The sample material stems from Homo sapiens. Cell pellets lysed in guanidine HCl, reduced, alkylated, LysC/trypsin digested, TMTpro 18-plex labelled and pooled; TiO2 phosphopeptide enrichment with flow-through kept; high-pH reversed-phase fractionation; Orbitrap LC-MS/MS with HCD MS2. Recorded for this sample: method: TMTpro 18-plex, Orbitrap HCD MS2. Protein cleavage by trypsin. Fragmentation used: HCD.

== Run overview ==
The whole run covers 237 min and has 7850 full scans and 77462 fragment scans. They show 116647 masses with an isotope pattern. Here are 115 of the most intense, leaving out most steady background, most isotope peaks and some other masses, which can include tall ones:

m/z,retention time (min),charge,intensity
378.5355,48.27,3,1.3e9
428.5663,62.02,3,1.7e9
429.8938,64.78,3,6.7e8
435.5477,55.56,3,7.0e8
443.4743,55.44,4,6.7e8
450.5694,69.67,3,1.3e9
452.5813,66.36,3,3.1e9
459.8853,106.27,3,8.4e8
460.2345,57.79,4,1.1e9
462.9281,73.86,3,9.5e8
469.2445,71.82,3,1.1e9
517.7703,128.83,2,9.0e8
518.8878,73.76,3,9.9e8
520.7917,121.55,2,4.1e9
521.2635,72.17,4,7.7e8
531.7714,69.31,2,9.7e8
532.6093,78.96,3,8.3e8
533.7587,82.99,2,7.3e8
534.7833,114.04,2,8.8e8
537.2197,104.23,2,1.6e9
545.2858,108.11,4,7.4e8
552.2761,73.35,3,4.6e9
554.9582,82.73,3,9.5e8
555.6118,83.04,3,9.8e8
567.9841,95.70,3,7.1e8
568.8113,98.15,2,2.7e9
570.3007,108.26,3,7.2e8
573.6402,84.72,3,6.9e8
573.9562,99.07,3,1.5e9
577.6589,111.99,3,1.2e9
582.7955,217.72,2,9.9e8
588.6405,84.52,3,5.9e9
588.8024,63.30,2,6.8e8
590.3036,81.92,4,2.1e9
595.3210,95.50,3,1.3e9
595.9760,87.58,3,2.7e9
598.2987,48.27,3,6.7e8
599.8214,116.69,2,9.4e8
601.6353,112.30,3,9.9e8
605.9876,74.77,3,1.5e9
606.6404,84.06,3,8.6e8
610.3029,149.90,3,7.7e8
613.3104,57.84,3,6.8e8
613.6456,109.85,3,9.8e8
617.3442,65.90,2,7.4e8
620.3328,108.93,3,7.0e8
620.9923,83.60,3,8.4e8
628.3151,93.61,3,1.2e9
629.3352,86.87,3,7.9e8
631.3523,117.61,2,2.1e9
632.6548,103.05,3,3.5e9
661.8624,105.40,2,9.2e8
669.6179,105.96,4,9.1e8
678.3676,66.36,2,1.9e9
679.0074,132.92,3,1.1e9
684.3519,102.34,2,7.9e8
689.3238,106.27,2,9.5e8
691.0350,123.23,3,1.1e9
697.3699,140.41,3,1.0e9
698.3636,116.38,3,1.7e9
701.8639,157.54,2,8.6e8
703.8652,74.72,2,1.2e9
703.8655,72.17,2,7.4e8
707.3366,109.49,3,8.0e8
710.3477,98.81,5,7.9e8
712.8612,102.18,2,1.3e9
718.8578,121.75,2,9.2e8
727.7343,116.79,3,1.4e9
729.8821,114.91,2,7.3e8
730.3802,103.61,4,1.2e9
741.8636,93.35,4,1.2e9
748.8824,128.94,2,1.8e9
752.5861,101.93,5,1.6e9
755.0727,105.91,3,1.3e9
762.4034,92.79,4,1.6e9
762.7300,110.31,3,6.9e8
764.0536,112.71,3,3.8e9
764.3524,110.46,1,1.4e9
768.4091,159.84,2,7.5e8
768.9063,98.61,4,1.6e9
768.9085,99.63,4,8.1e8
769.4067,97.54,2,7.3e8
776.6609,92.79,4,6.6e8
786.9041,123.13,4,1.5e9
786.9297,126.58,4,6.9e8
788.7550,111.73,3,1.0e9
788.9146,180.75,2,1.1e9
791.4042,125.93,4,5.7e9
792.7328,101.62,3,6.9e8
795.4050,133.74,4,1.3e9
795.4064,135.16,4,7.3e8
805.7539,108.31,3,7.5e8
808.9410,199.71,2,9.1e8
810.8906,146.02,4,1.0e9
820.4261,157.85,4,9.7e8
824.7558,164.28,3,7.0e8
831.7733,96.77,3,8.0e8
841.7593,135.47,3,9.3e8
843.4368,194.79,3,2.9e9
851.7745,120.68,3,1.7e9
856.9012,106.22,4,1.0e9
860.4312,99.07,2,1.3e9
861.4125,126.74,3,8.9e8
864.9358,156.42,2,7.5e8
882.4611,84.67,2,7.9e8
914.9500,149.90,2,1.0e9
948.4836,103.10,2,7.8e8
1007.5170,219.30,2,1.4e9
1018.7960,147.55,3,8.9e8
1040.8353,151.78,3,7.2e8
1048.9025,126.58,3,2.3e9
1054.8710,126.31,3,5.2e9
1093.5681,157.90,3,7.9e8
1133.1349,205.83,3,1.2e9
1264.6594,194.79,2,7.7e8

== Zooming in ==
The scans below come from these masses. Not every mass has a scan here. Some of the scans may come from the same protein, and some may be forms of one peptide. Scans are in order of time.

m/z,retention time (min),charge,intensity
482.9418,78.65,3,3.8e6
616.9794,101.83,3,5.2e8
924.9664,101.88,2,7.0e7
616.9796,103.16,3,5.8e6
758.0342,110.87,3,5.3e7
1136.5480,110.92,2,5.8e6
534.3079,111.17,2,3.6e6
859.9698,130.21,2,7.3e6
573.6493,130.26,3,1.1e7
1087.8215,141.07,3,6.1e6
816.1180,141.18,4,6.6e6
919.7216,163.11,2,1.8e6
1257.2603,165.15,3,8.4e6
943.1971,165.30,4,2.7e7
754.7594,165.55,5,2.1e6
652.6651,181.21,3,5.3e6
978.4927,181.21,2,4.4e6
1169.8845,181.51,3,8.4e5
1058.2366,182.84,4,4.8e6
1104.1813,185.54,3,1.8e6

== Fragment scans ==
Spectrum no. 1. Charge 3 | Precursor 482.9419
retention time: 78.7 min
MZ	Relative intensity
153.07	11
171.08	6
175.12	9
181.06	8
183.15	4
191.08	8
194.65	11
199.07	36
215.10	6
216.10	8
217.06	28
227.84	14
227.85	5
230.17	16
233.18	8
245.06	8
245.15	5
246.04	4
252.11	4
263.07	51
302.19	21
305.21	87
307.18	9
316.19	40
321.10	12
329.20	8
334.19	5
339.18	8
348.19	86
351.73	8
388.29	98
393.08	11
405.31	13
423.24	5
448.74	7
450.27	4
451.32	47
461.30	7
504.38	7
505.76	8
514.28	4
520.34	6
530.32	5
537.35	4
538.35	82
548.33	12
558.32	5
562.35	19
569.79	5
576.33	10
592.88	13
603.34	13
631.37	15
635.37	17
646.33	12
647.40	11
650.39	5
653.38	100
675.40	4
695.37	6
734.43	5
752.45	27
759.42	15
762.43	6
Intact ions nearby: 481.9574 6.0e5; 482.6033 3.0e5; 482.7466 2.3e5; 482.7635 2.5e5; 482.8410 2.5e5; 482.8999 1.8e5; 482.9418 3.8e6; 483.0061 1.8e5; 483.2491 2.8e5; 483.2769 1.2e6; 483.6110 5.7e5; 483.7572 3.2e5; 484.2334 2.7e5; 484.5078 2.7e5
Marked peaks:
  451.32 y1
  538.35 y2
  653.38 y3
  752.45 y4
  592.88 y5++
  650.39 y6++
  263.07 b2
  695.37 b3
  348.19 b3++
  520.34 y2-H2O
  635.37 y3-H2O
  734.43 y4-H2O
  199.07 b2-CH4SO
  245.06 b2-H2O
  631.37 b3-CH4SO
  339.18 b3-H2O++
  215.10 internal-VD
  548.33 internal-DK[TMTpro]
  647.40 internal-DK[TMTpro]V
  762.43 internal-DK[TMTpro]VD
  305.21 whole tag
Best match: M[Oxidation]DK[TMTpro]VDSK[TMTpro] - 99%
Protein: ATP-dependent RNA helicase DDX42 (DDX42, Q86XP3)

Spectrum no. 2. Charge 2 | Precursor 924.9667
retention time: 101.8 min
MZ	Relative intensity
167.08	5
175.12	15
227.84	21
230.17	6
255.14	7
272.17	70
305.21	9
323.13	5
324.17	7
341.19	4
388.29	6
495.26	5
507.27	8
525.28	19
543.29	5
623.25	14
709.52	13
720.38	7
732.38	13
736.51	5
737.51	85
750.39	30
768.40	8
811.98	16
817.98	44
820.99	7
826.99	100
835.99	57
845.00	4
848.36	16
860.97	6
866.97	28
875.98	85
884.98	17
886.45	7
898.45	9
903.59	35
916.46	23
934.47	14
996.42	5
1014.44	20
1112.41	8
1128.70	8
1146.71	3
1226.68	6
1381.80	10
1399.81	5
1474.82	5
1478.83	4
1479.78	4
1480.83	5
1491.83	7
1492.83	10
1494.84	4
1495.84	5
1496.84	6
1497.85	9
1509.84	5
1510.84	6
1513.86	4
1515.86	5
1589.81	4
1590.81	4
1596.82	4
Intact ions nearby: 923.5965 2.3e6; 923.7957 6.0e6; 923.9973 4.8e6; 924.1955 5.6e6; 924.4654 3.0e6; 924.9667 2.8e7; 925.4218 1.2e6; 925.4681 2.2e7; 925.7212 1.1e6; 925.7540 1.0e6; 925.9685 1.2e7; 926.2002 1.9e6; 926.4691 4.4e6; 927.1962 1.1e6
Marked peaks:
  175.12 y1
  272.17 y2
  623.25 y5
  848.36 y7
  1112.41 y9
  737.51 b1
  1226.68 b5
  255.14 y2-NH3
  341.19 y3-H3PO4
  525.28 y5-H3PO4
  750.39 y7-H3PO4
  1014.44 y9-H3PO4
  903.59 b3-H3PO4
  1128.70 b5-H3PO4
  1479.78 b8-H3PO4
  709.52 a1
  875.98 prec-H3PO4++
  305.21 whole tag
Best match: [TMTpro]-K[TMTpro]PS[Phospho]PQPSS[Phospho]PR - 98%
Protein: Cyclin-K (CCNK, O75909)

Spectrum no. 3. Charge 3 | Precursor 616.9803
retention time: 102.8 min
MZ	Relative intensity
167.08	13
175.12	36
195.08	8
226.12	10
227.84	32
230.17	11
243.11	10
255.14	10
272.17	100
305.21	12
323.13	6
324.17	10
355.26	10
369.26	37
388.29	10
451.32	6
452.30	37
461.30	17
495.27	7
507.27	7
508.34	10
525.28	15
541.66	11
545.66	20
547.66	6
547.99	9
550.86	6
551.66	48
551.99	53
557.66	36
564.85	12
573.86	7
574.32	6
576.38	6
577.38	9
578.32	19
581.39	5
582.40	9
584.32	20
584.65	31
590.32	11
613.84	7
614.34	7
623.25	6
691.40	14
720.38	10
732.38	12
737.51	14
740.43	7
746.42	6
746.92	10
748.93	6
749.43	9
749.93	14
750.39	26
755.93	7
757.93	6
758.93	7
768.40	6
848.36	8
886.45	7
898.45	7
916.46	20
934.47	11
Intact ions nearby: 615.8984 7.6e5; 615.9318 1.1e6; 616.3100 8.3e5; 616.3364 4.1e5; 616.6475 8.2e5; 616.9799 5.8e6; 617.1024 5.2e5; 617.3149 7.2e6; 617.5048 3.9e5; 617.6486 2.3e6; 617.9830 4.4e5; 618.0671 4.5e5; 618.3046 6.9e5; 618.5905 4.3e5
The same neutral mass as scan 2, at another charge. The peaks in common include scan 2's b1, y1, y2, y5 and y7.
Marked peaks:
  175.12 y1
  272.17 y2
  623.25 y5
  848.36 y7
  737.51 b1
  369.26 b1++
  613.84 b5++
  255.14 y2-NH3
  525.28 y5-H3PO4
  750.39 y7-H3PO4
  452.30 b3-H3PO4++
  564.85 b5-H3PO4++
  584.32 prec-H3PO4+++
  305.21 whole tag
  584.65 prec-H3PO4+++ isotope
  614.34 b5++ isotope
Best match: [TMTpro]-K[TMTpro]PS[Phospho]PQPSS[Phospho]PR - 90%; alternatively [TMTpro]-K[TMTpro]PS[Phospho]PQPS[Phospho]SPR - 5%
Protein: Cyclin-K (CCNK, O75909)

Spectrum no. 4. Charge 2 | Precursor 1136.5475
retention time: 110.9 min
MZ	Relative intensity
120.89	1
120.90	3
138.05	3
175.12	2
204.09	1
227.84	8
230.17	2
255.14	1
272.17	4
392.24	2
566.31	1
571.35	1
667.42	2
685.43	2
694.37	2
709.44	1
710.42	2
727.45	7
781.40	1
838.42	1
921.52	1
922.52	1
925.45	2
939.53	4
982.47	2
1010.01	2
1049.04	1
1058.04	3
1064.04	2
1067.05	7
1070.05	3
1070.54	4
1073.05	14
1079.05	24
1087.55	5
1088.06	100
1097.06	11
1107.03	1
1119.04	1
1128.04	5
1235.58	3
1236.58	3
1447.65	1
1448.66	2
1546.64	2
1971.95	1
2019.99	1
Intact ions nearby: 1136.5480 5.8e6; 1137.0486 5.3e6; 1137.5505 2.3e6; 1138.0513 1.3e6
Marked peaks:
  175.12 y1
  272.17 y2
  727.45 y6
  939.53 y8
  392.24 b1
  566.31 b3
  694.37 b4
  781.40 b5
  838.42 b6
  925.45 b7
  982.47 b8
  255.14 y2-NH3
  709.44 y6-H2O
  710.42 y6-NH3
  921.52 y8-H2O
  1235.58 b11-H3PO4
  1447.65 b13-H3PO4
  1087.55 prec-H3PO4++
  1128.04 prec-NH3++
  1236.58 b11-H3PO4 isotope
  1448.66 b13-H3PO4 isotope
Best match: [TMTpro]-SSSQSGSGPSS[Phospho]PDSVLRPR - 85%; alternatively [TMTpro]-SSSQSGSGPS[Phospho]SPDSVLRPR - 15%
Protein: Leucine-rich repeat and calponin homology domain-containing protein 4 (LRCH4, O75427)

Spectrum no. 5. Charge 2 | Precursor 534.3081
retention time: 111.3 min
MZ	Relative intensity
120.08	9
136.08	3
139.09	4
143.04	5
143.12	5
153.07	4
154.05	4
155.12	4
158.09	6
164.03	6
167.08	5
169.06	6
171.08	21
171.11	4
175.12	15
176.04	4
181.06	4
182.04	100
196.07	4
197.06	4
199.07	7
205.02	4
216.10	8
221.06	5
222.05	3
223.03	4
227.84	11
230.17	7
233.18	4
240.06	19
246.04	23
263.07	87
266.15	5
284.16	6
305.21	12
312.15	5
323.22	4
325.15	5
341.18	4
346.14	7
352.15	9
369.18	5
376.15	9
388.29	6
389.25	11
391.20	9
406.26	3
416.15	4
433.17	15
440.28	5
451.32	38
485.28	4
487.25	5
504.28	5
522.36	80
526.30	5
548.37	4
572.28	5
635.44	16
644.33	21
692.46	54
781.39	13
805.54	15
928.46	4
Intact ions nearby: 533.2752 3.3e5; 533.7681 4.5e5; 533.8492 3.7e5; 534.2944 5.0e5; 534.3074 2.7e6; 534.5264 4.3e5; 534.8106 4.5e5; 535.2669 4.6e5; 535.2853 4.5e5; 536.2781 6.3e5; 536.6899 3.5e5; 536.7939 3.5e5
Marked peaks:
  451.32 y1
  522.36 y2
  635.44 y3
  692.46 y4
  805.54 y5
  263.07 b2
  376.15 b3
  433.17 b4
  199.07 b2-CH4SO
  312.15 b3-CH4SO
  369.18 b4-CH4SO
  305.21 whole tag
Best match: DM[Oxidation]IGIAK[TMTpro] - 99%
Protein: ATP-dependent RNA helicase DDX42 (DDX42, Q86XP3)

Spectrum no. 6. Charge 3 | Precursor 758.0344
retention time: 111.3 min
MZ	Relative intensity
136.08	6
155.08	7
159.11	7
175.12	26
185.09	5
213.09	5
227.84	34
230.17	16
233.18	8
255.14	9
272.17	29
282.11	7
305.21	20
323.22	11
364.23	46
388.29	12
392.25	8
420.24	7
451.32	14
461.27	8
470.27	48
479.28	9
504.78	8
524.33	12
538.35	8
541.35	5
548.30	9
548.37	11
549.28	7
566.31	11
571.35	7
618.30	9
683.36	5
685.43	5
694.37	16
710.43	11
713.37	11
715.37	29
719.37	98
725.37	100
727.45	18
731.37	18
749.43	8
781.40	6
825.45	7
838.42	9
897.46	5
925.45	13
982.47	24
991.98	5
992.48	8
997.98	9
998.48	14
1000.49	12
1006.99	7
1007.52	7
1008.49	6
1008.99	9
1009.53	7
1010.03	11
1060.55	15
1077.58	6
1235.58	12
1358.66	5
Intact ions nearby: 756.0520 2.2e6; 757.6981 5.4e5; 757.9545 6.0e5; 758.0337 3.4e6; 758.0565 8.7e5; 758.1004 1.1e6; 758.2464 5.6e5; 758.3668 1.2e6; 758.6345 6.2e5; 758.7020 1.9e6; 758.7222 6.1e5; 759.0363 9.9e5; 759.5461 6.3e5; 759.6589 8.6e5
Same neutral mass as scan 4, at another charge and at about the same time. Shared peaks include scan 4's b4, b5, b6, b7, b8, y1, y2 and y6.
Marked peaks:
  175.12 y1
  272.17 y2
  541.35 y4
  727.45 y6
  364.23 y6++
  470.27 y8++
  392.25 b1
  479.28 b2
  566.31 b3
  694.37 b4
  781.40 b5
  838.42 b6
  925.45 b7
  982.47 b8
  255.14 y2-NH3
  524.33 y4-NH3
  710.43 y6-NH3
  825.45 y7-NH3
  504.78 y9-H3PO4++
  461.27 b2-H2O
  548.30 b3-H2O
  1235.58 b11-H3PO4
  897.46 a7
  725.37 prec-H3PO4+++
  155.08 internal-GP
  185.09 internal-PS
  213.09 internal-PD
  305.21 whole tag
Best match: [TMTpro]-SSSQSGSGPSS[Phospho]PDSVLRPR - 95%
Protein: Leucine-rich repeat and calponin homology domain-containing protein 4 (LRCH4, O75427)

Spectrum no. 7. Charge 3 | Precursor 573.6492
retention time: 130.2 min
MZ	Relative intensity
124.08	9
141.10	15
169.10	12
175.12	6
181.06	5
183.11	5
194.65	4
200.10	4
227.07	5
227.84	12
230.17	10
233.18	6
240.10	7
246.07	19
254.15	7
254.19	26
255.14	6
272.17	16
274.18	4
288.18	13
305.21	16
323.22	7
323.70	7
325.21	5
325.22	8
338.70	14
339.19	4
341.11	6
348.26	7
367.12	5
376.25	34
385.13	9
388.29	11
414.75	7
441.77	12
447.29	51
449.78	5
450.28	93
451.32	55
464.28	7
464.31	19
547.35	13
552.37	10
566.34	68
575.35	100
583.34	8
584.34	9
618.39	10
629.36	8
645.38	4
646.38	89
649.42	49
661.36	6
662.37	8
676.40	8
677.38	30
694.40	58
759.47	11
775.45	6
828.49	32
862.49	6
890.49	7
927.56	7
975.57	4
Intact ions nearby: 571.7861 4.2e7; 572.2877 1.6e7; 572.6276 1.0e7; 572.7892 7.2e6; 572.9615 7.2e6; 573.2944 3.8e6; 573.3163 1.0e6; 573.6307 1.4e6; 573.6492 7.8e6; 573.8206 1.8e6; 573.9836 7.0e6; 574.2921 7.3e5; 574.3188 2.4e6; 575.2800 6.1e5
Marked peaks:
  451.32 y1
  566.34 y2
  694.40 y3
  376.25 b1
  447.29 b2
  575.35 b3
  646.38 b4
  759.47 b5
  676.40 y3-H2O
  677.38 y3-NH3
  338.70 y3-H2O++
  339.19 y3-NH3++
  862.49 y5-H3PO4
  975.57 y6-H3PO4
  629.36 b4-NH3
  828.49 b6-H3PO4
  927.56 b7-H3PO4
  348.26 a1
  547.35 a3
  618.39 a4
  200.10 internal-AQ
  305.21 whole tag
Best match: [TMTpro]-AAQALS[Phospho]VQDK[TMTpro] - 99%
Protein: Reduced folate transporter (SLC19A1, P41440)

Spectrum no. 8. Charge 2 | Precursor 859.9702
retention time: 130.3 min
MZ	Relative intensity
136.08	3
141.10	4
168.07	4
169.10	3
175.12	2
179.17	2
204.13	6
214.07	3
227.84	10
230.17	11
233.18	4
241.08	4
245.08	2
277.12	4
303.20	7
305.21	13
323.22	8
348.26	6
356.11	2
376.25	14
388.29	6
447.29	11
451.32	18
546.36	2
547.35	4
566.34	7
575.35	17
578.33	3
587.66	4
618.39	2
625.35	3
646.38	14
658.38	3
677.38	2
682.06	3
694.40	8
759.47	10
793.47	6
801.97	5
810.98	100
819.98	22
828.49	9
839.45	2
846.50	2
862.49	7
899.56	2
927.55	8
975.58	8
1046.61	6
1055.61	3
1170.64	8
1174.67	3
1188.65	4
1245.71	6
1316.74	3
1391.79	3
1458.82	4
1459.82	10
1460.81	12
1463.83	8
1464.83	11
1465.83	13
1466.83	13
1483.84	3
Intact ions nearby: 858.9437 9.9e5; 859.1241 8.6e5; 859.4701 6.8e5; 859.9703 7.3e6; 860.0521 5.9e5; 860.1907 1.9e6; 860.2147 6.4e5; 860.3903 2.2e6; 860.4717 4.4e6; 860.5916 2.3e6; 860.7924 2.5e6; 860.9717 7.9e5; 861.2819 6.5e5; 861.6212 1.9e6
Same neutral mass as scan 7, in a different charge state and at about the same time. Recurring here: that scan's b1, b2, b3, b4, b5, y1, y2 and y3.
Marked peaks:
  451.32 y1
  566.34 y2
  694.40 y3
  793.47 y4
  376.25 b1
  447.29 b2
  575.35 b3
  646.38 b4
  759.47 b5
  677.38 y3-NH3
  862.49 y5-H3PO4
  975.58 y6-H3PO4
  1046.61 y7-H3PO4
  1174.67 y8-H3PO4
  1245.71 y9-H3PO4
  828.49 b6-H3PO4
  927.55 b7-H3PO4
  1055.61 b8-H3PO4
  1170.64 b9-H3PO4
  348.26 a1
  547.35 a3
  618.39 a4
  810.98 prec-H3PO4++
  305.21 whole tag
Best match: [TMTpro]-AAQALS[Phospho]VQDK[TMTpro] - 99%
Protein: Reduced folate transporter (SLC19A1, P41440)

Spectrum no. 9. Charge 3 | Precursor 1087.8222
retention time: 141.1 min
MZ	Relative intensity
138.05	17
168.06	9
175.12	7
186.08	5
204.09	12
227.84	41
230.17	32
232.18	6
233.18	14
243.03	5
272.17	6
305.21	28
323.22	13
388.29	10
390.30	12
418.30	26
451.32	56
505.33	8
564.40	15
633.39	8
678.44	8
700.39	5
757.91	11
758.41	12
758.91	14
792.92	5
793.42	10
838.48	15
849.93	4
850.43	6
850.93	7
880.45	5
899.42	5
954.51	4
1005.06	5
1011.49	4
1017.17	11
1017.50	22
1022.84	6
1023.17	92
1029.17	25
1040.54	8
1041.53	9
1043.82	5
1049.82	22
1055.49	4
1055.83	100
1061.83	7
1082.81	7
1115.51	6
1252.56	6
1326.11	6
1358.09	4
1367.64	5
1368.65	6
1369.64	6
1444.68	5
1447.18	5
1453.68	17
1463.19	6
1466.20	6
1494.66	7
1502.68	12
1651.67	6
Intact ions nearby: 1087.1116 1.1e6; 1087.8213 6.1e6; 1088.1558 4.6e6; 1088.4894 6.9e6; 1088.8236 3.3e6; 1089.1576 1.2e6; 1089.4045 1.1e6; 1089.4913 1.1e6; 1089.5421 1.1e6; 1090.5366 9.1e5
Marked peaks:
  451.32 y1
  564.40 y2
  678.44 y3
  838.48 y4
  1040.54 y6
  418.30 b1
  505.33 b2
  633.39 b3
  793.42 b4
  880.45 b5
  700.39 b7++
  757.91 b8++
  1367.64 y9-H3PO4
  849.93 b10-H3PO4++
  390.30 a1
  305.21 whole tag
  758.41 b8++ isotope
  758.91 b8++ 2nd isotope
  850.43 b10-H3PO4++ isotope
  850.93 b10-H3PO4++ 2nd isotope
  1041.53 y6 isotope
  1368.65 y9-H3PO4 isotope
  1369.64 y9-H3PO4 2nd isotope
Best match: [TMTpro]-LSQC[Carbamidomethyl]SSK[TMTpro]DS[Phospho]DS[Phospho]EESDC[Carbamidomethyl]NIK[TMTpro] - 85%; alternatively [TMTpro]-LSQC[Carbamidomethyl]SSK[TMTpro]DS[Phospho]DSEES[Phospho]DC[Carbamidomethyl]NIK[TMTpro] - 10%
Protein: Exonuclease 1 (EXO1, Q9UQ84)

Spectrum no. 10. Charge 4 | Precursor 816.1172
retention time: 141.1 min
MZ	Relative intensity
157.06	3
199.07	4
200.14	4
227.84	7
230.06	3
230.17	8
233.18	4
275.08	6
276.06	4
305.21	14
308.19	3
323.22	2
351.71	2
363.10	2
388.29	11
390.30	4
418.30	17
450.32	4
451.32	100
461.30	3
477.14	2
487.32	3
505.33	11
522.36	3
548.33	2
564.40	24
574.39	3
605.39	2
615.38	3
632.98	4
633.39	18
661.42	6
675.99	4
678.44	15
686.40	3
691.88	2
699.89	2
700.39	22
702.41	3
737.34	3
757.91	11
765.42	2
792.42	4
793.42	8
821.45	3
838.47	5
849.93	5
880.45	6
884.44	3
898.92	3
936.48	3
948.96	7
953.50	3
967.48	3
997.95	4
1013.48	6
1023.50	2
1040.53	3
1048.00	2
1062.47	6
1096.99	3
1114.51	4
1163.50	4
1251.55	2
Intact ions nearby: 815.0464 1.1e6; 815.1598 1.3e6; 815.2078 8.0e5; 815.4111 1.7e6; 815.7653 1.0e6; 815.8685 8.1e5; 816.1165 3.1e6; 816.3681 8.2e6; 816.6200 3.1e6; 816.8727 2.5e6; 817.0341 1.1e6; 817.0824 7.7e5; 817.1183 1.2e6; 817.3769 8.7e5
Same neutral mass as scan 9, in a different charge state and at about the same time. Shared peaks include scan 9's b5, b7++, b8++, y1, y2, y3, y4 and y6.
Marked peaks:
  451.32 y1
  564.40 y2
  678.44 y3
  838.47 y4
  953.50 y5
  1040.53 y6
  418.30 b1
  505.33 b2
  633.39 b3
  793.42 b4
  880.45 b5
  967.48 b6
  700.39 b7++
  757.91 b8++
  898.92 b10++
  661.42 y3-NH3
  821.45 y4-NH3
  936.48 y5-NH3
  1023.50 y6-NH3
  487.32 b2-H2O
  615.38 b3-H2O
  691.88 b7-NH3++
  792.42 b9-H3PO4++
  849.93 b10-H3PO4++
  997.95 b12-H3PO4++
  1062.47 b13-H3PO4++
  1163.50 b15-H3PO4++
  390.30 a1
  605.39 a3
  765.42 a4
  275.08 internal-C[Carbamidomethyl]N
  276.06 internal-DC[Carbamidomethyl]
  363.10 internal-SDC[Carbamidomethyl]
  477.14 internal-SDC[Carbamidomethyl]N
  548.33 internal-K[TMTpro]D
  305.21 whole tag
Best match: [TMTpro]-LSQC[Carbamidomethyl]SSK[TMTpro]DS[Phospho]DS[Phospho]EESDC[Carbamidomethyl]NIK[TMTpro] - 99%
Protein: Exonuclease 1 (EXO1, Q9UQ84)

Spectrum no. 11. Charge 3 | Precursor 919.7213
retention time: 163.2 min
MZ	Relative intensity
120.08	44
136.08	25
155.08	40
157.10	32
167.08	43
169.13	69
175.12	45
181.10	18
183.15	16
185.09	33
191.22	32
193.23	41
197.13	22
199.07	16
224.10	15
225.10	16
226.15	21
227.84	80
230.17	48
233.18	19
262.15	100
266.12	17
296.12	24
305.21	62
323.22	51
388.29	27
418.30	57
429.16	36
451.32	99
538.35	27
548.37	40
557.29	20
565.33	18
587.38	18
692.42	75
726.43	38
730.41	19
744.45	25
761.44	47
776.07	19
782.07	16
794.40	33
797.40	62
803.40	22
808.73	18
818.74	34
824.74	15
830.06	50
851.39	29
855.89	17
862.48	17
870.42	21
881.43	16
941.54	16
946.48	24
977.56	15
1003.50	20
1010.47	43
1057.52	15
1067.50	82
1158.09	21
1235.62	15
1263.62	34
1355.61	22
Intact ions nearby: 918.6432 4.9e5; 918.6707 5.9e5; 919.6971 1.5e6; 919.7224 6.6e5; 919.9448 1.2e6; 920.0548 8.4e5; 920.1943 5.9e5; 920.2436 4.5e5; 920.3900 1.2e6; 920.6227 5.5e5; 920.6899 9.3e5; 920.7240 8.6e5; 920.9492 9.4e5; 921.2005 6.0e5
Marked peaks: none made
Best match: unidentified

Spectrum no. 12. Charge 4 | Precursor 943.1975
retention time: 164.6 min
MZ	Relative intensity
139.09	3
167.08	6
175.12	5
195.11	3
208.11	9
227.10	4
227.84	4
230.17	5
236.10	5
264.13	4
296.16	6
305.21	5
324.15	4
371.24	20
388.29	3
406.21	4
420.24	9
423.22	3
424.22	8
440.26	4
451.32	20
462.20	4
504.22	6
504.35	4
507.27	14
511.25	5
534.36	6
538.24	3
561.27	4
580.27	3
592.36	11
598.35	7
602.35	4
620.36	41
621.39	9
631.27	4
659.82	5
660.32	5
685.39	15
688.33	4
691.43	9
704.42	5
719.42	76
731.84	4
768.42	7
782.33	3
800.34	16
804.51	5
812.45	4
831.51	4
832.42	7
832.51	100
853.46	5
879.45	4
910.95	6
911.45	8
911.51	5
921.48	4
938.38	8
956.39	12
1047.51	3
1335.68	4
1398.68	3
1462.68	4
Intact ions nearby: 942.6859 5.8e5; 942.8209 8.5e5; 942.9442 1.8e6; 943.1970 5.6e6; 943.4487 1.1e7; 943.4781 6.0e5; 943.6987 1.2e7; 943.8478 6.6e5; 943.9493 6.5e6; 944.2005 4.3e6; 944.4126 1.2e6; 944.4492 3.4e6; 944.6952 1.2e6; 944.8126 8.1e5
Marked peaks:
  451.32 y1
  598.35 y2
  685.39 y3
  832.42 y4
  1047.51 y6
  659.82 y9++
  688.33 y10++
  1462.68 y11
  731.84 y11++
  420.24 b1
  507.27 b2
  620.36 b3
  719.42 b4
  832.51 b5
  534.36 y2-CH4SO
  621.39 y3-CH4SO
  768.42 y4-CH4SO
  1398.68 y11-CH4SO
  602.35 b3-H2O
  592.36 a3
  691.43 a4
  804.51 a5
  195.11 internal-PP
  227.10 internal-PE
  296.16 internal-PPT
  324.15 internal-PPE
  423.22 internal-PPEV
  424.22 internal-PPTQ
  511.25 internal-PPTQS
  305.21 whole tag
  660.32 y9++ isotope
Best match: [TMTpro]-DSLVLPPTQSSSDSS[Phospho]PPEVSGPSSSQM[Oxidation]SM[Oxidation]K[TMTpro] - 35%; alternatively [TMTpro]-DSLVLPPT[Phospho]QSSSDSSPPEVSGPSSSQM[Oxidation]SM[Oxidation]K[TMTpro] - 25%; alternatively [TMTpro]-DSLVLPPTQSSSDS[Phospho]SPPEVSGPSSSQM[Oxidation]SM[Oxidation]K[TMTpro] - 10%; alternatively [TMTpro]-DSLVLPPTQSS[Phospho]SDSSPPEVSGPSSSQM[Oxidation]SM[Oxidation]K[TMTpro] - 5%
Protein: Zinc finger CCCH domain-containing protein 11A (ZC3H11A, O75152) (or a close relative), if the peptide is right

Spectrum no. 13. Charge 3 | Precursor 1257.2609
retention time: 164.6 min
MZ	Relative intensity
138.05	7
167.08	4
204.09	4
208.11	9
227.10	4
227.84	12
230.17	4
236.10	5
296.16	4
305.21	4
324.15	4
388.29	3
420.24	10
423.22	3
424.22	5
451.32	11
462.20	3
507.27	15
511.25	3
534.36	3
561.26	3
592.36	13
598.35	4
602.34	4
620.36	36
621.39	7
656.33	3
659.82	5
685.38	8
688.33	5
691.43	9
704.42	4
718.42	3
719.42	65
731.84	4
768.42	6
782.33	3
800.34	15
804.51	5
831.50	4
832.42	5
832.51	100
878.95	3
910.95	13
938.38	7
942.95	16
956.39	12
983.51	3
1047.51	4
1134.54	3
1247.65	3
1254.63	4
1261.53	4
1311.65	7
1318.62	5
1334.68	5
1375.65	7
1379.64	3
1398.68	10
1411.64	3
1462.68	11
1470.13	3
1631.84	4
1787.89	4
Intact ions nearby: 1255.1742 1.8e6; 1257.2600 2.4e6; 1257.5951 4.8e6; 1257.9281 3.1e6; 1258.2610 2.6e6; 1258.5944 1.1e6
Marked peaks:
  451.32 y1
  598.35 y2
  685.38 y3
  832.42 y4
  1047.51 y6
  1134.54 y7
  1318.62 y9
  659.82 y9++
  1375.65 y10
  688.33 y10++
  1462.68 y11
  731.84 y11++
  942.95 y15++
  420.24 b1
  507.27 b2
  620.36 b3
  719.42 b4
  832.51 b5
  1631.84 b13
  534.36 y2-CH4SO
  621.39 y3-CH4SO
  768.42 y4-CH4SO
  983.51 y6-CH4SO
  1254.63 y9-CH4SO
  1311.65 y10-CH4SO
  656.33 y10-CH4SO++
  1398.68 y11-CH4SO
  910.95 y15-CH4SO++
  602.34 b3-H2O
  1787.89 b15-H3PO4
  592.36 a3
  691.43 a4
  804.51 a5
  227.10 internal-PE
  296.16 internal-PPT
  324.15 internal-PPE
  423.22 internal-PPEV
  424.22 internal-PPTQ
  511.25 internal-PPTQS
  305.21 whole tag
Best match: [TMTpro]-DSLVLPPTQSSSDSS[Phospho]PPEVSGPSSSQM[Oxidation]SM[Oxidation]K[TMTpro] - 75%; alternatively [TMTpro]-DSLVLPPTQSSSDS[Phospho]SPPEVSGPSSSQM[Oxidation]SM[Oxidation]K[TMTpro] - 15%
Protein: Zinc finger CCCH domain-containing protein 11A (ZC3H11A, O75152) (or a close relative)

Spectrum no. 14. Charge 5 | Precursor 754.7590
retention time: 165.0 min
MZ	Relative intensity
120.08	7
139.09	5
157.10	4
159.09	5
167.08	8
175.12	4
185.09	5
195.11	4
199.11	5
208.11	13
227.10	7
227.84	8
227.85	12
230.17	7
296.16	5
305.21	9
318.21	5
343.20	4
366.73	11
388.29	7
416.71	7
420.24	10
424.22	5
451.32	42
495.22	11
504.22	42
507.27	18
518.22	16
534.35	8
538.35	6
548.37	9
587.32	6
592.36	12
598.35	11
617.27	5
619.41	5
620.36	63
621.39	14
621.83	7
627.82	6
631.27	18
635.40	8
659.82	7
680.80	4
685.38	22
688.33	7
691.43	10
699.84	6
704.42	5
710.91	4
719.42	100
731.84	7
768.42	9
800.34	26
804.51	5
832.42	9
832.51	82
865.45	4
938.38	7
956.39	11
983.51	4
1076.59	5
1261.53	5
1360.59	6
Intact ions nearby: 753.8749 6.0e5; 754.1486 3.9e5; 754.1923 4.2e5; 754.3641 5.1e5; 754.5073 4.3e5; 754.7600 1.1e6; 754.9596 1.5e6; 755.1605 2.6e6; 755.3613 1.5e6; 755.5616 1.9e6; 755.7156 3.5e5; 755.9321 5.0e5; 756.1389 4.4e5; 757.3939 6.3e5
Marked peaks:
  451.32 y1
  598.35 y2
  685.38 y3
  343.20 y3++
  832.42 y4
  416.71 y4++
  659.82 y9++
  688.33 y10++
  731.84 y11++
  420.24 b1
  507.27 b2
  620.36 b3
  719.42 b4
  832.51 b5
  534.35 y2-CH4SO
  621.39 y3-CH4SO
  768.42 y4-CH4SO
  983.51 y6-CH4SO
  627.82 y9-CH4SO++
  699.84 y11-CH4SO++
  592.36 a3
  691.43 a4
  804.51 a5
  157.10 internal-PS-CO
  167.08 internal-PS-H2O
  185.09 internal-PS
  195.11 internal-PP
  199.11 internal-PT
  227.10 internal-PE
  296.16 internal-PPT
  424.22 internal-PPTQ
  305.21 whole tag
Best match: [TMTpro]-DSLVLPPTQSSSDSS[Phospho]PPEVSGPSSSQM[Oxidation]SM[Oxidation]K[TMTpro] - 35%; alternatively [TMTpro]-DSLVLPPT[Phospho]QSSSDSSPPEVSGPSSSQM[Oxidation]SM[Oxidation]K[TMTpro] - 10%; alternatively [TMTpro]-DSLVLPPTQSS[Phospho]SDSSPPEVSGPSSSQM[Oxidation]SM[Oxidation]K[TMTpro] - 10%; alternatively [TMTpro]-DSLVLPPTQS[Phospho]SSDSSPPEVSGPSSSQM[Oxidation]SM[Oxidation]K[TMTpro] - 10%
Protein: Zinc finger CCCH domain-containing protein 11A (ZC3H11A, O75152) (or a close relative), if the peptide is right

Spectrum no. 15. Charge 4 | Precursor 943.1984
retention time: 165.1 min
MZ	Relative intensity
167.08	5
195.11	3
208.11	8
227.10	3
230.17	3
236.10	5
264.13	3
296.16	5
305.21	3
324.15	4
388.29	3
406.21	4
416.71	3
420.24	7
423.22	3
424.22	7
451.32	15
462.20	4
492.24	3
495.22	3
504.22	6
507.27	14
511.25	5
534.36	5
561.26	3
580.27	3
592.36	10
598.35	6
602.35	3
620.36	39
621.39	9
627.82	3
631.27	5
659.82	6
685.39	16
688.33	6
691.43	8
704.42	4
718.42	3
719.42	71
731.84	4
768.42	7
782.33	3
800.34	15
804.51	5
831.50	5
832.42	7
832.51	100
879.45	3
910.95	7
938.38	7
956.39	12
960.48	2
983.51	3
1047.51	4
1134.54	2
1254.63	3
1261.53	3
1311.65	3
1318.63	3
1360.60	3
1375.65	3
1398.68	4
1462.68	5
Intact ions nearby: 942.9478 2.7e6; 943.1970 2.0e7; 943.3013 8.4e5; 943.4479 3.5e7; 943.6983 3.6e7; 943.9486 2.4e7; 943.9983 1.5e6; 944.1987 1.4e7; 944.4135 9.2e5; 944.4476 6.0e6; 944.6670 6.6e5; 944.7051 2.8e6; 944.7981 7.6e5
Marked peaks:
  451.32 y1
  598.35 y2
  685.39 y3
  832.42 y4
  416.71 y4++
  960.48 y5
  1047.51 y6
  1134.54 y7
  1318.63 y9
  659.82 y9++
  1375.65 y10
  688.33 y10++
  1462.68 y11
  731.84 y11++
  420.24 b1
  507.27 b2
  620.36 b3
  719.42 b4
  832.51 b5
  534.36 y2-CH4SO
  621.39 y3-CH4SO
  768.42 y4-CH4SO
  983.51 y6-CH4SO
  1254.63 y9-CH4SO
  627.82 y9-CH4SO++
  1311.65 y10-CH4SO
  1398.68 y11-CH4SO
  602.35 b3-H2O
  592.36 a3
  691.43 a4
  804.51 a5
  195.11 internal-PP
  227.10 internal-PE
  296.16 internal-PPT
  324.15 internal-PPE
  423.22 internal-PPEV
  424.22 internal-PPTQ
  511.25 internal-PPTQS
  305.21 whole tag
Best match: [TMTpro]-DSLVLPPTQSSSDSS[Phospho]PPEVSGPSSSQM[Oxidation]SM[Oxidation]K[TMTpro] - 45%; alternatively [TMTpro]-DSLVLPPTQSSSDS[Phospho]SPPEVSGPSSSQM[Oxidation]SM[Oxidation]K[TMTpro] - 10%; alternatively [TMTpro]-DSLVLPPTQSS[Phospho]SDSSPPEVSGPSSSQM[Oxidation]SM[Oxidation]K[TMTpro] - 10%; alternatively [TMTpro]-DSLVLPPTQS[Phospho]SSDSSPPEVSGPSSSQM[Oxidation]SM[Oxidation]K[TMTpro] - 10%
Protein: Zinc finger CCCH domain-containing protein 11A (ZC3H11A, O75152) (or a close relative), if the peptide is right

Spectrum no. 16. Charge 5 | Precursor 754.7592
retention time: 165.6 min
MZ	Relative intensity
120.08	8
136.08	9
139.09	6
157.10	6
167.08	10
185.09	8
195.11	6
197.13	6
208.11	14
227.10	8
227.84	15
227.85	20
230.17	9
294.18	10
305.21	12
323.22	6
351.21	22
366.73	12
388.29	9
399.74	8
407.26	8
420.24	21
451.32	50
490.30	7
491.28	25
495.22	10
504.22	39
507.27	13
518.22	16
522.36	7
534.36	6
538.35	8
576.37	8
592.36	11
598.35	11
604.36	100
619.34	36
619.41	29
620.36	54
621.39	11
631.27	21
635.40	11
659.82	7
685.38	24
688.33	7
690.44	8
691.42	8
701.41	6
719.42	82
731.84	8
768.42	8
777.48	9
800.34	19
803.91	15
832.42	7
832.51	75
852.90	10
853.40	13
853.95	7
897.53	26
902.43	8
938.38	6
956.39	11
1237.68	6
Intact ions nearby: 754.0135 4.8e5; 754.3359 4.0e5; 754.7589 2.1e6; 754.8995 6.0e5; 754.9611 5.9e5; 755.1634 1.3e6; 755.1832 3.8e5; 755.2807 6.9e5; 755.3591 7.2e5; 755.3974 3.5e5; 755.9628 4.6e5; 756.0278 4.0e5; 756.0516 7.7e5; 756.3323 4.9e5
Marked peaks:
  451.32 y1
  598.35 y2
  685.38 y3
  832.42 y4
  659.82 y9++
  688.33 y10++
  731.84 y11++
  420.24 b1
  507.27 b2
  620.36 b3
  719.42 b4
  832.51 b5
  534.36 y2-CH4SO
  621.39 y3-CH4SO
  768.42 y4-CH4SO
  701.41 b4-H2O
  592.36 a3
  691.42 a4
  407.26 internal-VLPP
  305.21 whole tag
Best match: [TMTpro]-DSLVLPPTQSSSDSS[Phospho]PPEVSGPSSSQM[Oxidation]SM[Oxidation]K[TMTpro] - 35%; alternatively [TMTpro]-DSLVLPPT[Phospho]QSSSDSSPPEVSGPSSSQM[Oxidation]SM[Oxidation]K[TMTpro] - 10%; alternatively [TMTpro]-DSLVLPPTQSS[Phospho]SDSSPPEVSGPSSSQM[Oxidation]SM[Oxidation]K[TMTpro] - 10%; alternatively [TMTpro]-DSLVLPPTQS[Phospho]SSDSSPPEVSGPSSSQM[Oxidation]SM[Oxidation]K[TMTpro] - 10%
Protein: Zinc finger CCCH domain-containing protein 11A (ZC3H11A, O75152) (or a close relative), if the peptide is right

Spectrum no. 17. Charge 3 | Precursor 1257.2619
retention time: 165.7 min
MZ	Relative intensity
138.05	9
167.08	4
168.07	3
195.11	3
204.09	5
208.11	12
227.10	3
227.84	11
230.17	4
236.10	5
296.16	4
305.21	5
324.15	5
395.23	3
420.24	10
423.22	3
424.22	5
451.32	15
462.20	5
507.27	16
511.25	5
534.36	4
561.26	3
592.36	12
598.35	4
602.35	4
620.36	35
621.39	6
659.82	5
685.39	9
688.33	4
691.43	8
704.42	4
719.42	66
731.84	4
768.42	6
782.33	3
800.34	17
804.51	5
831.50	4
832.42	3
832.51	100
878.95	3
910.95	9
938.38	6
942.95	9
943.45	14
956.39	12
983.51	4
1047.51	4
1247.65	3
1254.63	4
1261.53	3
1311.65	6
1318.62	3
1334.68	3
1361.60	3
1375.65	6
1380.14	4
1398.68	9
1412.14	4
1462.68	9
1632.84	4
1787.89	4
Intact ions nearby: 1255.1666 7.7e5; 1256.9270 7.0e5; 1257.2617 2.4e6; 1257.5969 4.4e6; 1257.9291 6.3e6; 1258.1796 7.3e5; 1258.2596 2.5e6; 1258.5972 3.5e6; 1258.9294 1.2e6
Marked peaks:
  451.32 y1
  598.35 y2
  685.39 y3
  832.42 y4
  1047.51 y6
  1318.62 y9
  659.82 y9++
  1375.65 y10
  688.33 y10++
  1462.68 y11
  731.84 y11++
  942.95 y15++
  420.24 b1
  507.27 b2
  620.36 b3
  719.42 b4
  832.51 b5
  534.36 y2-CH4SO
  621.39 y3-CH4SO
  768.42 y4-CH4SO
  943.45 y5-NH3
  983.51 y6-CH4SO
  1254.63 y9-CH4SO
  1311.65 y10-CH4SO
  1398.68 y11-CH4SO
  910.95 y15-CH4SO++
  602.35 b3-H2O
  1787.89 b15-H3PO4
  592.36 a3
  691.43 a4
  804.51 a5
  195.11 internal-PP
  227.10 internal-PE
  296.16 internal-PPT
  324.15 internal-PPE
  423.22 internal-PPEV
  424.22 internal-PPTQ
  511.25 internal-PPTQS
  305.21 whole tag
Best match: [TMTpro]-DSLVLPPTQSSSDSS[Phospho]PPEVSGPSSSQM[Oxidation]SM[Oxidation]K[TMTpro] - 30%; alternatively [TMTpro]-DSLVLPPTQSS[Phospho]SDSSPPEVSGPSSSQM[Oxidation]SM[Oxidation]K[TMTpro] - 15%; alternatively [TMTpro]-DSLVLPPTQS[Phospho]SSDSSPPEVSGPSSSQM[Oxidation]SM[Oxidation]K[TMTpro] - 10%; alternatively [TMTpro]-DSLVLPPTQSSSDS[Phospho]SPPEVSGPSSSQM[Oxidation]SM[Oxidation]K[TMTpro] - 10%
Protein: Zinc finger CCCH domain-containing protein 11A (ZC3H11A, O75152) (or a close relative), if the peptide is right

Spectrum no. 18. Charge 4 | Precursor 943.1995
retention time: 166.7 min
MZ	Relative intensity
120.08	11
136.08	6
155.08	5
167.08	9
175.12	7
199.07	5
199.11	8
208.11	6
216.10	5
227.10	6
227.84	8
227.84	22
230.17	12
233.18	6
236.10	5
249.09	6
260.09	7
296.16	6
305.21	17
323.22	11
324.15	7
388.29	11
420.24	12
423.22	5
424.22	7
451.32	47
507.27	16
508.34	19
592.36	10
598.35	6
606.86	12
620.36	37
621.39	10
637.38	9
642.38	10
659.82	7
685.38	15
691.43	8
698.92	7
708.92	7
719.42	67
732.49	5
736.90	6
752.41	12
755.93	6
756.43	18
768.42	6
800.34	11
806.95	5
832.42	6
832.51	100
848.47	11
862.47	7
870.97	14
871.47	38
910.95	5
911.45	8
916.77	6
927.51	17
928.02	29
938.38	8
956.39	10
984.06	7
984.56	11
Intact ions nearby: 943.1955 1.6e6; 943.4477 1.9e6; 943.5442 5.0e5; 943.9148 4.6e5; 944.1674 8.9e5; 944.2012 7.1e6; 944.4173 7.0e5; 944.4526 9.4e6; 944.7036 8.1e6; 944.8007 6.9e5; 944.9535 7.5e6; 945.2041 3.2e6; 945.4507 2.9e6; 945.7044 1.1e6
Marked peaks:
  451.32 y1
  598.35 y2
  685.38 y3
  832.42 y4
  659.82 y9++
  420.24 b1
  507.27 b2
  620.36 b3
  719.42 b4
  832.51 b5
  621.39 y3-CH4SO
  768.42 y4-CH4SO
  592.36 a3
  691.43 a4
  296.16 internal-PPT
  324.15 internal-PPE
  423.22 internal-PPEV
  424.22 internal-PPTQ
  305.21 whole tag
Best match: [TMTpro]-DSLVLPPTQSSSDSS[Phospho]PPEVSGPSSSQM[Oxidation]SM[Oxidation]K[TMTpro] - 35%; alternatively [TMTpro]-DSLVLPPT[Phospho]QSSSDSSPPEVSGPSSSQM[Oxidation]SM[Oxidation]K[TMTpro] - 10%; alternatively [TMTpro]-DSLVLPPTQSS[Phospho]SDSSPPEVSGPSSSQM[Oxidation]SM[Oxidation]K[TMTpro] - 10%; alternatively [TMTpro]-DSLVLPPTQS[Phospho]SSDSSPPEVSGPSSSQM[Oxidation]SM[Oxidation]K[TMTpro] - 10%
Protein: Zinc finger CCCH domain-containing protein 11A (ZC3H11A, O75152) (or a close relative), if the peptide is right

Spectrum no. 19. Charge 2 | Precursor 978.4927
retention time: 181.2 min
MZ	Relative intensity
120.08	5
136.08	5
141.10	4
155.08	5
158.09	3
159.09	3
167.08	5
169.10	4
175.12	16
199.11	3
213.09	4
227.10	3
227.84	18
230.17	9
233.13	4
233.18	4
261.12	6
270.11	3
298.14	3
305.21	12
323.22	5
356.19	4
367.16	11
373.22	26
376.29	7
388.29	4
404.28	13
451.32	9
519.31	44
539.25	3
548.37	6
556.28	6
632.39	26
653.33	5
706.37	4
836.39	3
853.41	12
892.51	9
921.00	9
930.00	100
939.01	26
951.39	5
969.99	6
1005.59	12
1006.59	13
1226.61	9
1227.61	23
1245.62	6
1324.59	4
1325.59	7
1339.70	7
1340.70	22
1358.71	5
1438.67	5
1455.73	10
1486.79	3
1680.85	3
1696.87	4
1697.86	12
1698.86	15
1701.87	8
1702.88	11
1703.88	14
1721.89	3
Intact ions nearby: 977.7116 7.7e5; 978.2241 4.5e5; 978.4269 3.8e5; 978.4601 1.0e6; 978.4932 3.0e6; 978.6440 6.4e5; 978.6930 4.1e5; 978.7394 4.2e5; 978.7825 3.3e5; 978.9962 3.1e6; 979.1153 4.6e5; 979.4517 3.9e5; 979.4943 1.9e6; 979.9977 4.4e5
Marked peaks:
  175.12 y1
  373.22 y3
  951.39 y8
  1324.59 y11
  404.28 b1
  519.31 b2
  632.39 b3
  892.51 b5
  1005.59 b6
  158.09 y1-NH3
  356.19 y3-NH3
  556.28 y5-H3PO4
  853.41 y8-H3PO4
  1226.61 y11-H3PO4
  1339.70 y12-H3PO4
  376.29 a1
  298.14 internal-PAE
  136.08 imm. Y
  305.21 whole tag
  1006.59 b6 isotope
Best match: [TMTpro]-VDLPYIPAENS[Phospho]PTR - 99%
Protein: ATP-dependent RNA helicase DDX42 (DDX42, Q86XP3)

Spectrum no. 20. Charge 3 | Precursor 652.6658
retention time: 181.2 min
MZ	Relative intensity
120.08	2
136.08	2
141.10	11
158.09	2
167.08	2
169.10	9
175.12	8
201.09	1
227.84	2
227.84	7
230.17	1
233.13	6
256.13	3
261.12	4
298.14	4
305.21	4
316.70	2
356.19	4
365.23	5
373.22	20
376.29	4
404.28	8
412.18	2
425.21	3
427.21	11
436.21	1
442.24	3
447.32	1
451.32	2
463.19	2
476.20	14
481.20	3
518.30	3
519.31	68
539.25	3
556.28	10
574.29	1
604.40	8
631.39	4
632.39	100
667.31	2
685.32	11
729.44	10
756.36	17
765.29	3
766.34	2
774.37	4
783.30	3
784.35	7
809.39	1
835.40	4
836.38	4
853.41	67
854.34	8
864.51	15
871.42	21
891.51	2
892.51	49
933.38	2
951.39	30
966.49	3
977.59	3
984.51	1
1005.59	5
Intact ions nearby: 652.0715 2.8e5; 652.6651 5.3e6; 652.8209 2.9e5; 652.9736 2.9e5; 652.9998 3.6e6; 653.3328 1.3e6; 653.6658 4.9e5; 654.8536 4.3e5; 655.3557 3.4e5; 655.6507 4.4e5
The same neutral mass as scan 19, at another charge and at about the same time. Recurring here: scan 19's b1, b2, b3, b5, b6, y1, y3 and y8.
Marked peaks:
  175.12 y1
  373.22 y3
  783.30 y6
  854.34 y7
  951.39 y8
  476.20 y8++
  404.28 b1
  519.31 b2
  632.39 b3
  729.44 b4
  892.51 b5
  1005.59 b6
  158.09 y1-NH3
  356.19 y3-NH3
  442.24 y4-H3PO4
  556.28 y5-H3PO4
  685.32 y6-H3PO4
  765.29 y6-H2O
  756.36 y7-H3PO4
  853.41 y8-H3PO4
  933.38 y8-H2O
  427.21 y8-H3PO4++
  966.49 y9-H3PO4
  376.29 a1
  604.40 a3
  864.51 a5
  977.59 a6
  141.10 internal-PA-CO
  169.10 internal-PA
  201.09 internal-AE
  233.13 internal-PY-CO
  261.12 internal-PY
  298.14 internal-PAE
  412.18 internal-PAEN
  136.08 imm. Y
  305.21 whole tag
Best match: [TMTpro]-VDLPYIPAENS[Phospho]PTR - 99%
Protein: ATP-dependent RNA helicase DDX42 (DDX42, Q86XP3)

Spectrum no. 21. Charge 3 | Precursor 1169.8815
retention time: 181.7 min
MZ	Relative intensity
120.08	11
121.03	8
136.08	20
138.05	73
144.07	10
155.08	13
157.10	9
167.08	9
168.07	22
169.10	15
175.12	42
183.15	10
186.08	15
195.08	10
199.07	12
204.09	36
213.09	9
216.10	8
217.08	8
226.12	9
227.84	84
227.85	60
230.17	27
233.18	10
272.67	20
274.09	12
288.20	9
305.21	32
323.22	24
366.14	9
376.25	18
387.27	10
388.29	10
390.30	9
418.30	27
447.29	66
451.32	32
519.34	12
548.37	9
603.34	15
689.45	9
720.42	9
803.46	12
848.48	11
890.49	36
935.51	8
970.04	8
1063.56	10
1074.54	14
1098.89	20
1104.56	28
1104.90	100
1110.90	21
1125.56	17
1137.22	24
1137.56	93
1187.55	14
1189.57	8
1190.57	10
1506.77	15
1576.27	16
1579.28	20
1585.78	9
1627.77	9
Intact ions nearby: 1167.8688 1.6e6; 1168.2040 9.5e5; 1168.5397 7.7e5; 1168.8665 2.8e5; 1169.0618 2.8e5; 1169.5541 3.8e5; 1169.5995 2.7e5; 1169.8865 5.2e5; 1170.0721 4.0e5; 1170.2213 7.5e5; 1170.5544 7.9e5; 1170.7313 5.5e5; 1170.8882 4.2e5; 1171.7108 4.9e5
Marked peaks:
  175.12 y1
  288.20 y2
  387.27 y3
  603.34 y5
  803.46 y7
  890.49 y8
  418.30 b1
  519.34 b2
  720.42 b4
  848.48 b5
  935.51 b6
  1063.56 b7
  1506.77 b12
  970.04 b13++
  1074.54 y10-H3PO4
  1189.57 y11-H3PO4
  390.30 a1
  1137.22 prec-H3PO4+++
  216.10 internal-GSA
  305.21 whole tag
  1137.56 prec-H3PO4+++ isotope
  1190.57 y11-H3PO4 isotope
Best match: [TMTpro]-LTSNQSQGSALDK[TMTpro]S[Phospho]DDS[Phospho]DSSLSEVLR - 90%; alternatively [TMTpro]-LTSNQSQGS[Phospho]ALDK[TMTpro]SDDS[Phospho]DSSLSEVLR - 5%
Protein: Kinesin-like protein KIF21B (KIF21B, O75037)

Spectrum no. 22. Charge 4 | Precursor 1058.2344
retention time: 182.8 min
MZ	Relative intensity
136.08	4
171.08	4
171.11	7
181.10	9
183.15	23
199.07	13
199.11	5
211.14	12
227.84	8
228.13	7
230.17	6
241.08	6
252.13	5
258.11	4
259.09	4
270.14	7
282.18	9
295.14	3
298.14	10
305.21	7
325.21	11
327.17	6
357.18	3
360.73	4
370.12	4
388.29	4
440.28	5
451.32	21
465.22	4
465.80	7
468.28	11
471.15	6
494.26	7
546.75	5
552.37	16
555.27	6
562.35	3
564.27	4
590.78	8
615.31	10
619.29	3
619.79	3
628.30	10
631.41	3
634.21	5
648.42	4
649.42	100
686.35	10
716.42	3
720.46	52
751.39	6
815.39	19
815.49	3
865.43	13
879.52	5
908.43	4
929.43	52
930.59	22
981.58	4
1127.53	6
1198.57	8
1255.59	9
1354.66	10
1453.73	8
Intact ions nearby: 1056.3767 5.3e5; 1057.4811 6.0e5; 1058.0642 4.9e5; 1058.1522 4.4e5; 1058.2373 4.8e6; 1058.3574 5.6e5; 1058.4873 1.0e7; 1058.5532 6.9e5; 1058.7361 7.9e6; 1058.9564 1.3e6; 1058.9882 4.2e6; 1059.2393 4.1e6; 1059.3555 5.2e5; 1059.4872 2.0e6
Marked peaks:
  451.32 y1
  552.37 y2
  649.42 y3
  325.21 y3++
  720.46 y4
  360.73 y4++
  930.59 y6
  465.80 y6++
  468.28 b1
  615.31 b2
  686.35 b3
  815.39 b4
  929.43 b5
  1127.53 b7
  1198.57 b8
  1255.59 b9
  1354.66 b10
  1453.73 b11
  631.41 y3-H2O
  751.39 b4-CH4SO
  865.43 b5-CH4SO
  440.28 a1
  171.11 internal-PT-CO
  181.10 internal-PT-H2O
  183.15 internal-PI-CO
  199.11 internal-PT
  211.14 internal-PI
  228.13 internal-VQ
  241.08 internal-EE-H2O
  252.13 internal-PTA-H2O
  258.11 internal-QE
  259.09 internal-EE
  270.14 internal-PTA
  282.18 internal-PIA
  327.17 internal-PTAG
  357.18 internal-VQE
  136.08 imm. Y
  305.21 whole tag
Best match: [TMTpro]-YM[Oxidation]AENPTAGVVQEEEEDNLEYDS[Phospho]DGNPIAPTK[TMTpro] - 70%; alternatively [TMTpro]-YM[Oxidation]AENPTAGVVQEEEEDNLEY[Phospho]DSDGNPIAPTK[TMTpro] - 15%
Protein: ATP-dependent RNA helicase DDX42 (DDX42, Q86XP3)

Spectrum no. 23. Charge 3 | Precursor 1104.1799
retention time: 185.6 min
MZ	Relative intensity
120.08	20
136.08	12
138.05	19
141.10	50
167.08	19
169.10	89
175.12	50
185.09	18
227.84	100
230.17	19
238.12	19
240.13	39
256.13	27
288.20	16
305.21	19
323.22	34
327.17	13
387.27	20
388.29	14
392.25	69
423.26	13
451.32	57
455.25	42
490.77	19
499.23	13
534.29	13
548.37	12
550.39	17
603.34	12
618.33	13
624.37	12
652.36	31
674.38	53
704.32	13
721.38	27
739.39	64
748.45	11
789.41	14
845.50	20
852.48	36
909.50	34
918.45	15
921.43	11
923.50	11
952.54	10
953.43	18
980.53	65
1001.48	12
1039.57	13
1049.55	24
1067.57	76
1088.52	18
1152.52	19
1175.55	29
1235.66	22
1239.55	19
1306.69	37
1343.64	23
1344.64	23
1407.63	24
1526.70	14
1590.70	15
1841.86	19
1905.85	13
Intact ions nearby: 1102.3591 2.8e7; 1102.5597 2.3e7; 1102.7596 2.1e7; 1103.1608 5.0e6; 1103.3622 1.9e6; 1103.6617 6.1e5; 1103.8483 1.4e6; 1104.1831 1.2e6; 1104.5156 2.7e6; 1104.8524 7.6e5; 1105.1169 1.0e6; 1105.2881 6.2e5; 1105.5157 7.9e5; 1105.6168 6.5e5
Marked peaks:
  175.12 y1
  288.20 y2
  387.27 y3
  603.34 y5
  674.38 y6
  789.41 y7
  918.45 y8
  1152.52 y10
  1239.55 y11
  1407.63 y13
  704.32 y13++
  392.25 b1
  652.36 b3
  739.39 b4
  852.48 b5
  909.50 b6
  980.53 b7
  1067.57 b8
  1235.66 b10
  1306.69 b11
  1001.48 y9-CH4SO
  1088.52 y10-CH4SO
  1175.55 y11-CH4SO
  1343.64 y13-CH4SO
  1590.70 y16-H3PO4
  1905.85 y19-H3PO4
  953.43 y19-H3PO4++
  721.38 b4-H2O
  1049.55 b8-H2O
  624.37 a3
  952.54 a7
  1039.57 a8
  141.10 internal-PA-CO
  167.08 internal-SP-H2O
  169.10 internal-PA
  185.09 internal-SP
  238.12 internal-ASP-H2O
  240.13 internal-PAA
  256.13 internal-ASP
  327.17 internal-ASPA
  120.08 imm. F
  136.08 imm. Y
  305.21 whole tag
  1344.64 y13-CH4SO isotope
Best match: [TMTpro]-SPYSLGASPAAPAFGGS[Phospho]PASSM[Oxidation]EDASEVIR picked at isotope +1 - 99%
Protein: Kinesin-like protein KIF21B (KIF21B, O75037)

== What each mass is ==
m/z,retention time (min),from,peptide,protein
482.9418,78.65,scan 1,M[Oxidation]DK[TMTpro]VDSK[TMTpro],DDX42
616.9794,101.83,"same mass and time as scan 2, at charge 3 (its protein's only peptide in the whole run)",[TMTpro]-K[TMTpro]PS[Phospho]PQPSS[Phospho]PR,CCNK (rests on one peptide)
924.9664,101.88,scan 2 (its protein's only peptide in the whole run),[TMTpro]-K[TMTpro]PS[Phospho]PQPSS[Phospho]PR,CCNK (rests on one peptide)
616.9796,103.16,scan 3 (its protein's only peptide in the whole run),[TMTpro]-K[TMTpro]PS[Phospho]PQPSS[Phospho]PR (site uncertain),CCNK (rests on one peptide)
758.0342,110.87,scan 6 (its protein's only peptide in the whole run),[TMTpro]-SSSQSGSGPSS[Phospho]PDSVLRPR,LRCH4 (rests on one peptide)
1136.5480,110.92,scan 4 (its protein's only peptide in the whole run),[TMTpro]-SSSQSGSGPSS[Phospho]PDSVLRPR (site uncertain),LRCH4 (rests on one peptide)
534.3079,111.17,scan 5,DM[Oxidation]IGIAK[TMTpro],DDX42
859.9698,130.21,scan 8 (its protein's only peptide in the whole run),[TMTpro]-AAQALS[Phospho]VQDK[TMTpro],SLC19A1 (rests on one peptide)
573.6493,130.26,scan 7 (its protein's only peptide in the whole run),[TMTpro]-AAQALS[Phospho]VQDK[TMTpro],SLC19A1 (rests on one peptide)
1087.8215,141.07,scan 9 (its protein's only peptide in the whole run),[TMTpro]-LSQC[Carbamidomethyl]SSK[TMTpro]DS[Phospho]DS[Phospho]EESDC[Carbamidomethyl]NIK[TMTpro] (site uncertain),EXO1 (rests on one peptide)
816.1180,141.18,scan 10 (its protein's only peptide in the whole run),[TMTpro]-LSQC[Carbamidomethyl]SSK[TMTpro]DS[Phospho]DS[Phospho]EESDC[Carbamidomethyl]NIK[TMTpro],EXO1 (rests on one peptide)
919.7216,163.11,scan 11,not assigned,-
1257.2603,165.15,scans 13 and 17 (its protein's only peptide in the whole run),[TMTpro]-DSLVLPPTQSSSDSS[Phospho]PPEVSGPSSSQM[Oxidation]SM[Oxidation]K[TMTpro] (site uncertain),ZC3H11A (or a close relative) (rests on one peptide)
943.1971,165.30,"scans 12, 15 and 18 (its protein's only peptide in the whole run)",[TMTpro]-DSLVLPPTQSSSDSS[Phospho]PPEVSGPSSSQM[Oxidation]SM[Oxidation]K[TMTpro] (only a guess),"ZC3H11A (or a close relative), if the peptide is right (rests on one peptide)"
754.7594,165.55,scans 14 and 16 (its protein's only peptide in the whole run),[TMTpro]-DSLVLPPTQSSSDSS[Phospho]PPEVSGPSSSQM[Oxidation]SM[Oxidation]K[TMTpro] (only a guess),"ZC3H11A (or a close relative), if the peptide is right (rests on one peptide)"
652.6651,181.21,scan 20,[TMTpro]-VDLPYIPAENS[Phospho]PTR,DDX42
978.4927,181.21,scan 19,[TMTpro]-VDLPYIPAENS[Phospho]PTR,DDX42
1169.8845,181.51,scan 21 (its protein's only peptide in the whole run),[TMTpro]-LTSNQSQGSALDK[TMTpro]S[Phospho]DDS[Phospho]DSSLSEVLR (site uncertain),KIF21B (rests on one peptide)
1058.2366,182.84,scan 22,[TMTpro]-YM[Oxidation]AENPTAGVVQEEEEDNLEYDS[Phospho]DGNPIAPTK[TMTpro] (site uncertain),DDX42
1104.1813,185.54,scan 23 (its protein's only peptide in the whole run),[TMTpro]-SPYSLGASPAAPAFGGS[Phospho]PASSM[Oxidation]EDASEVIR picked at isotope +1,KIF21B (rests on one peptide)

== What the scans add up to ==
- Scans 1, 5, 19, 20 and 22: 4 peptides of ATP-dependent RNA helicase DDX42 (DDX42, Q86XP3). These scans cover residues 86-99, 163-194, 292-298 and 909-915 of its 938 residues.
- Scans 21 and 23: 2 peptides of Kinesin-like protein KIF21B (KIF21B, O75037). These scans cover residues 513-542 and 1256-1281 of its 1637 residues.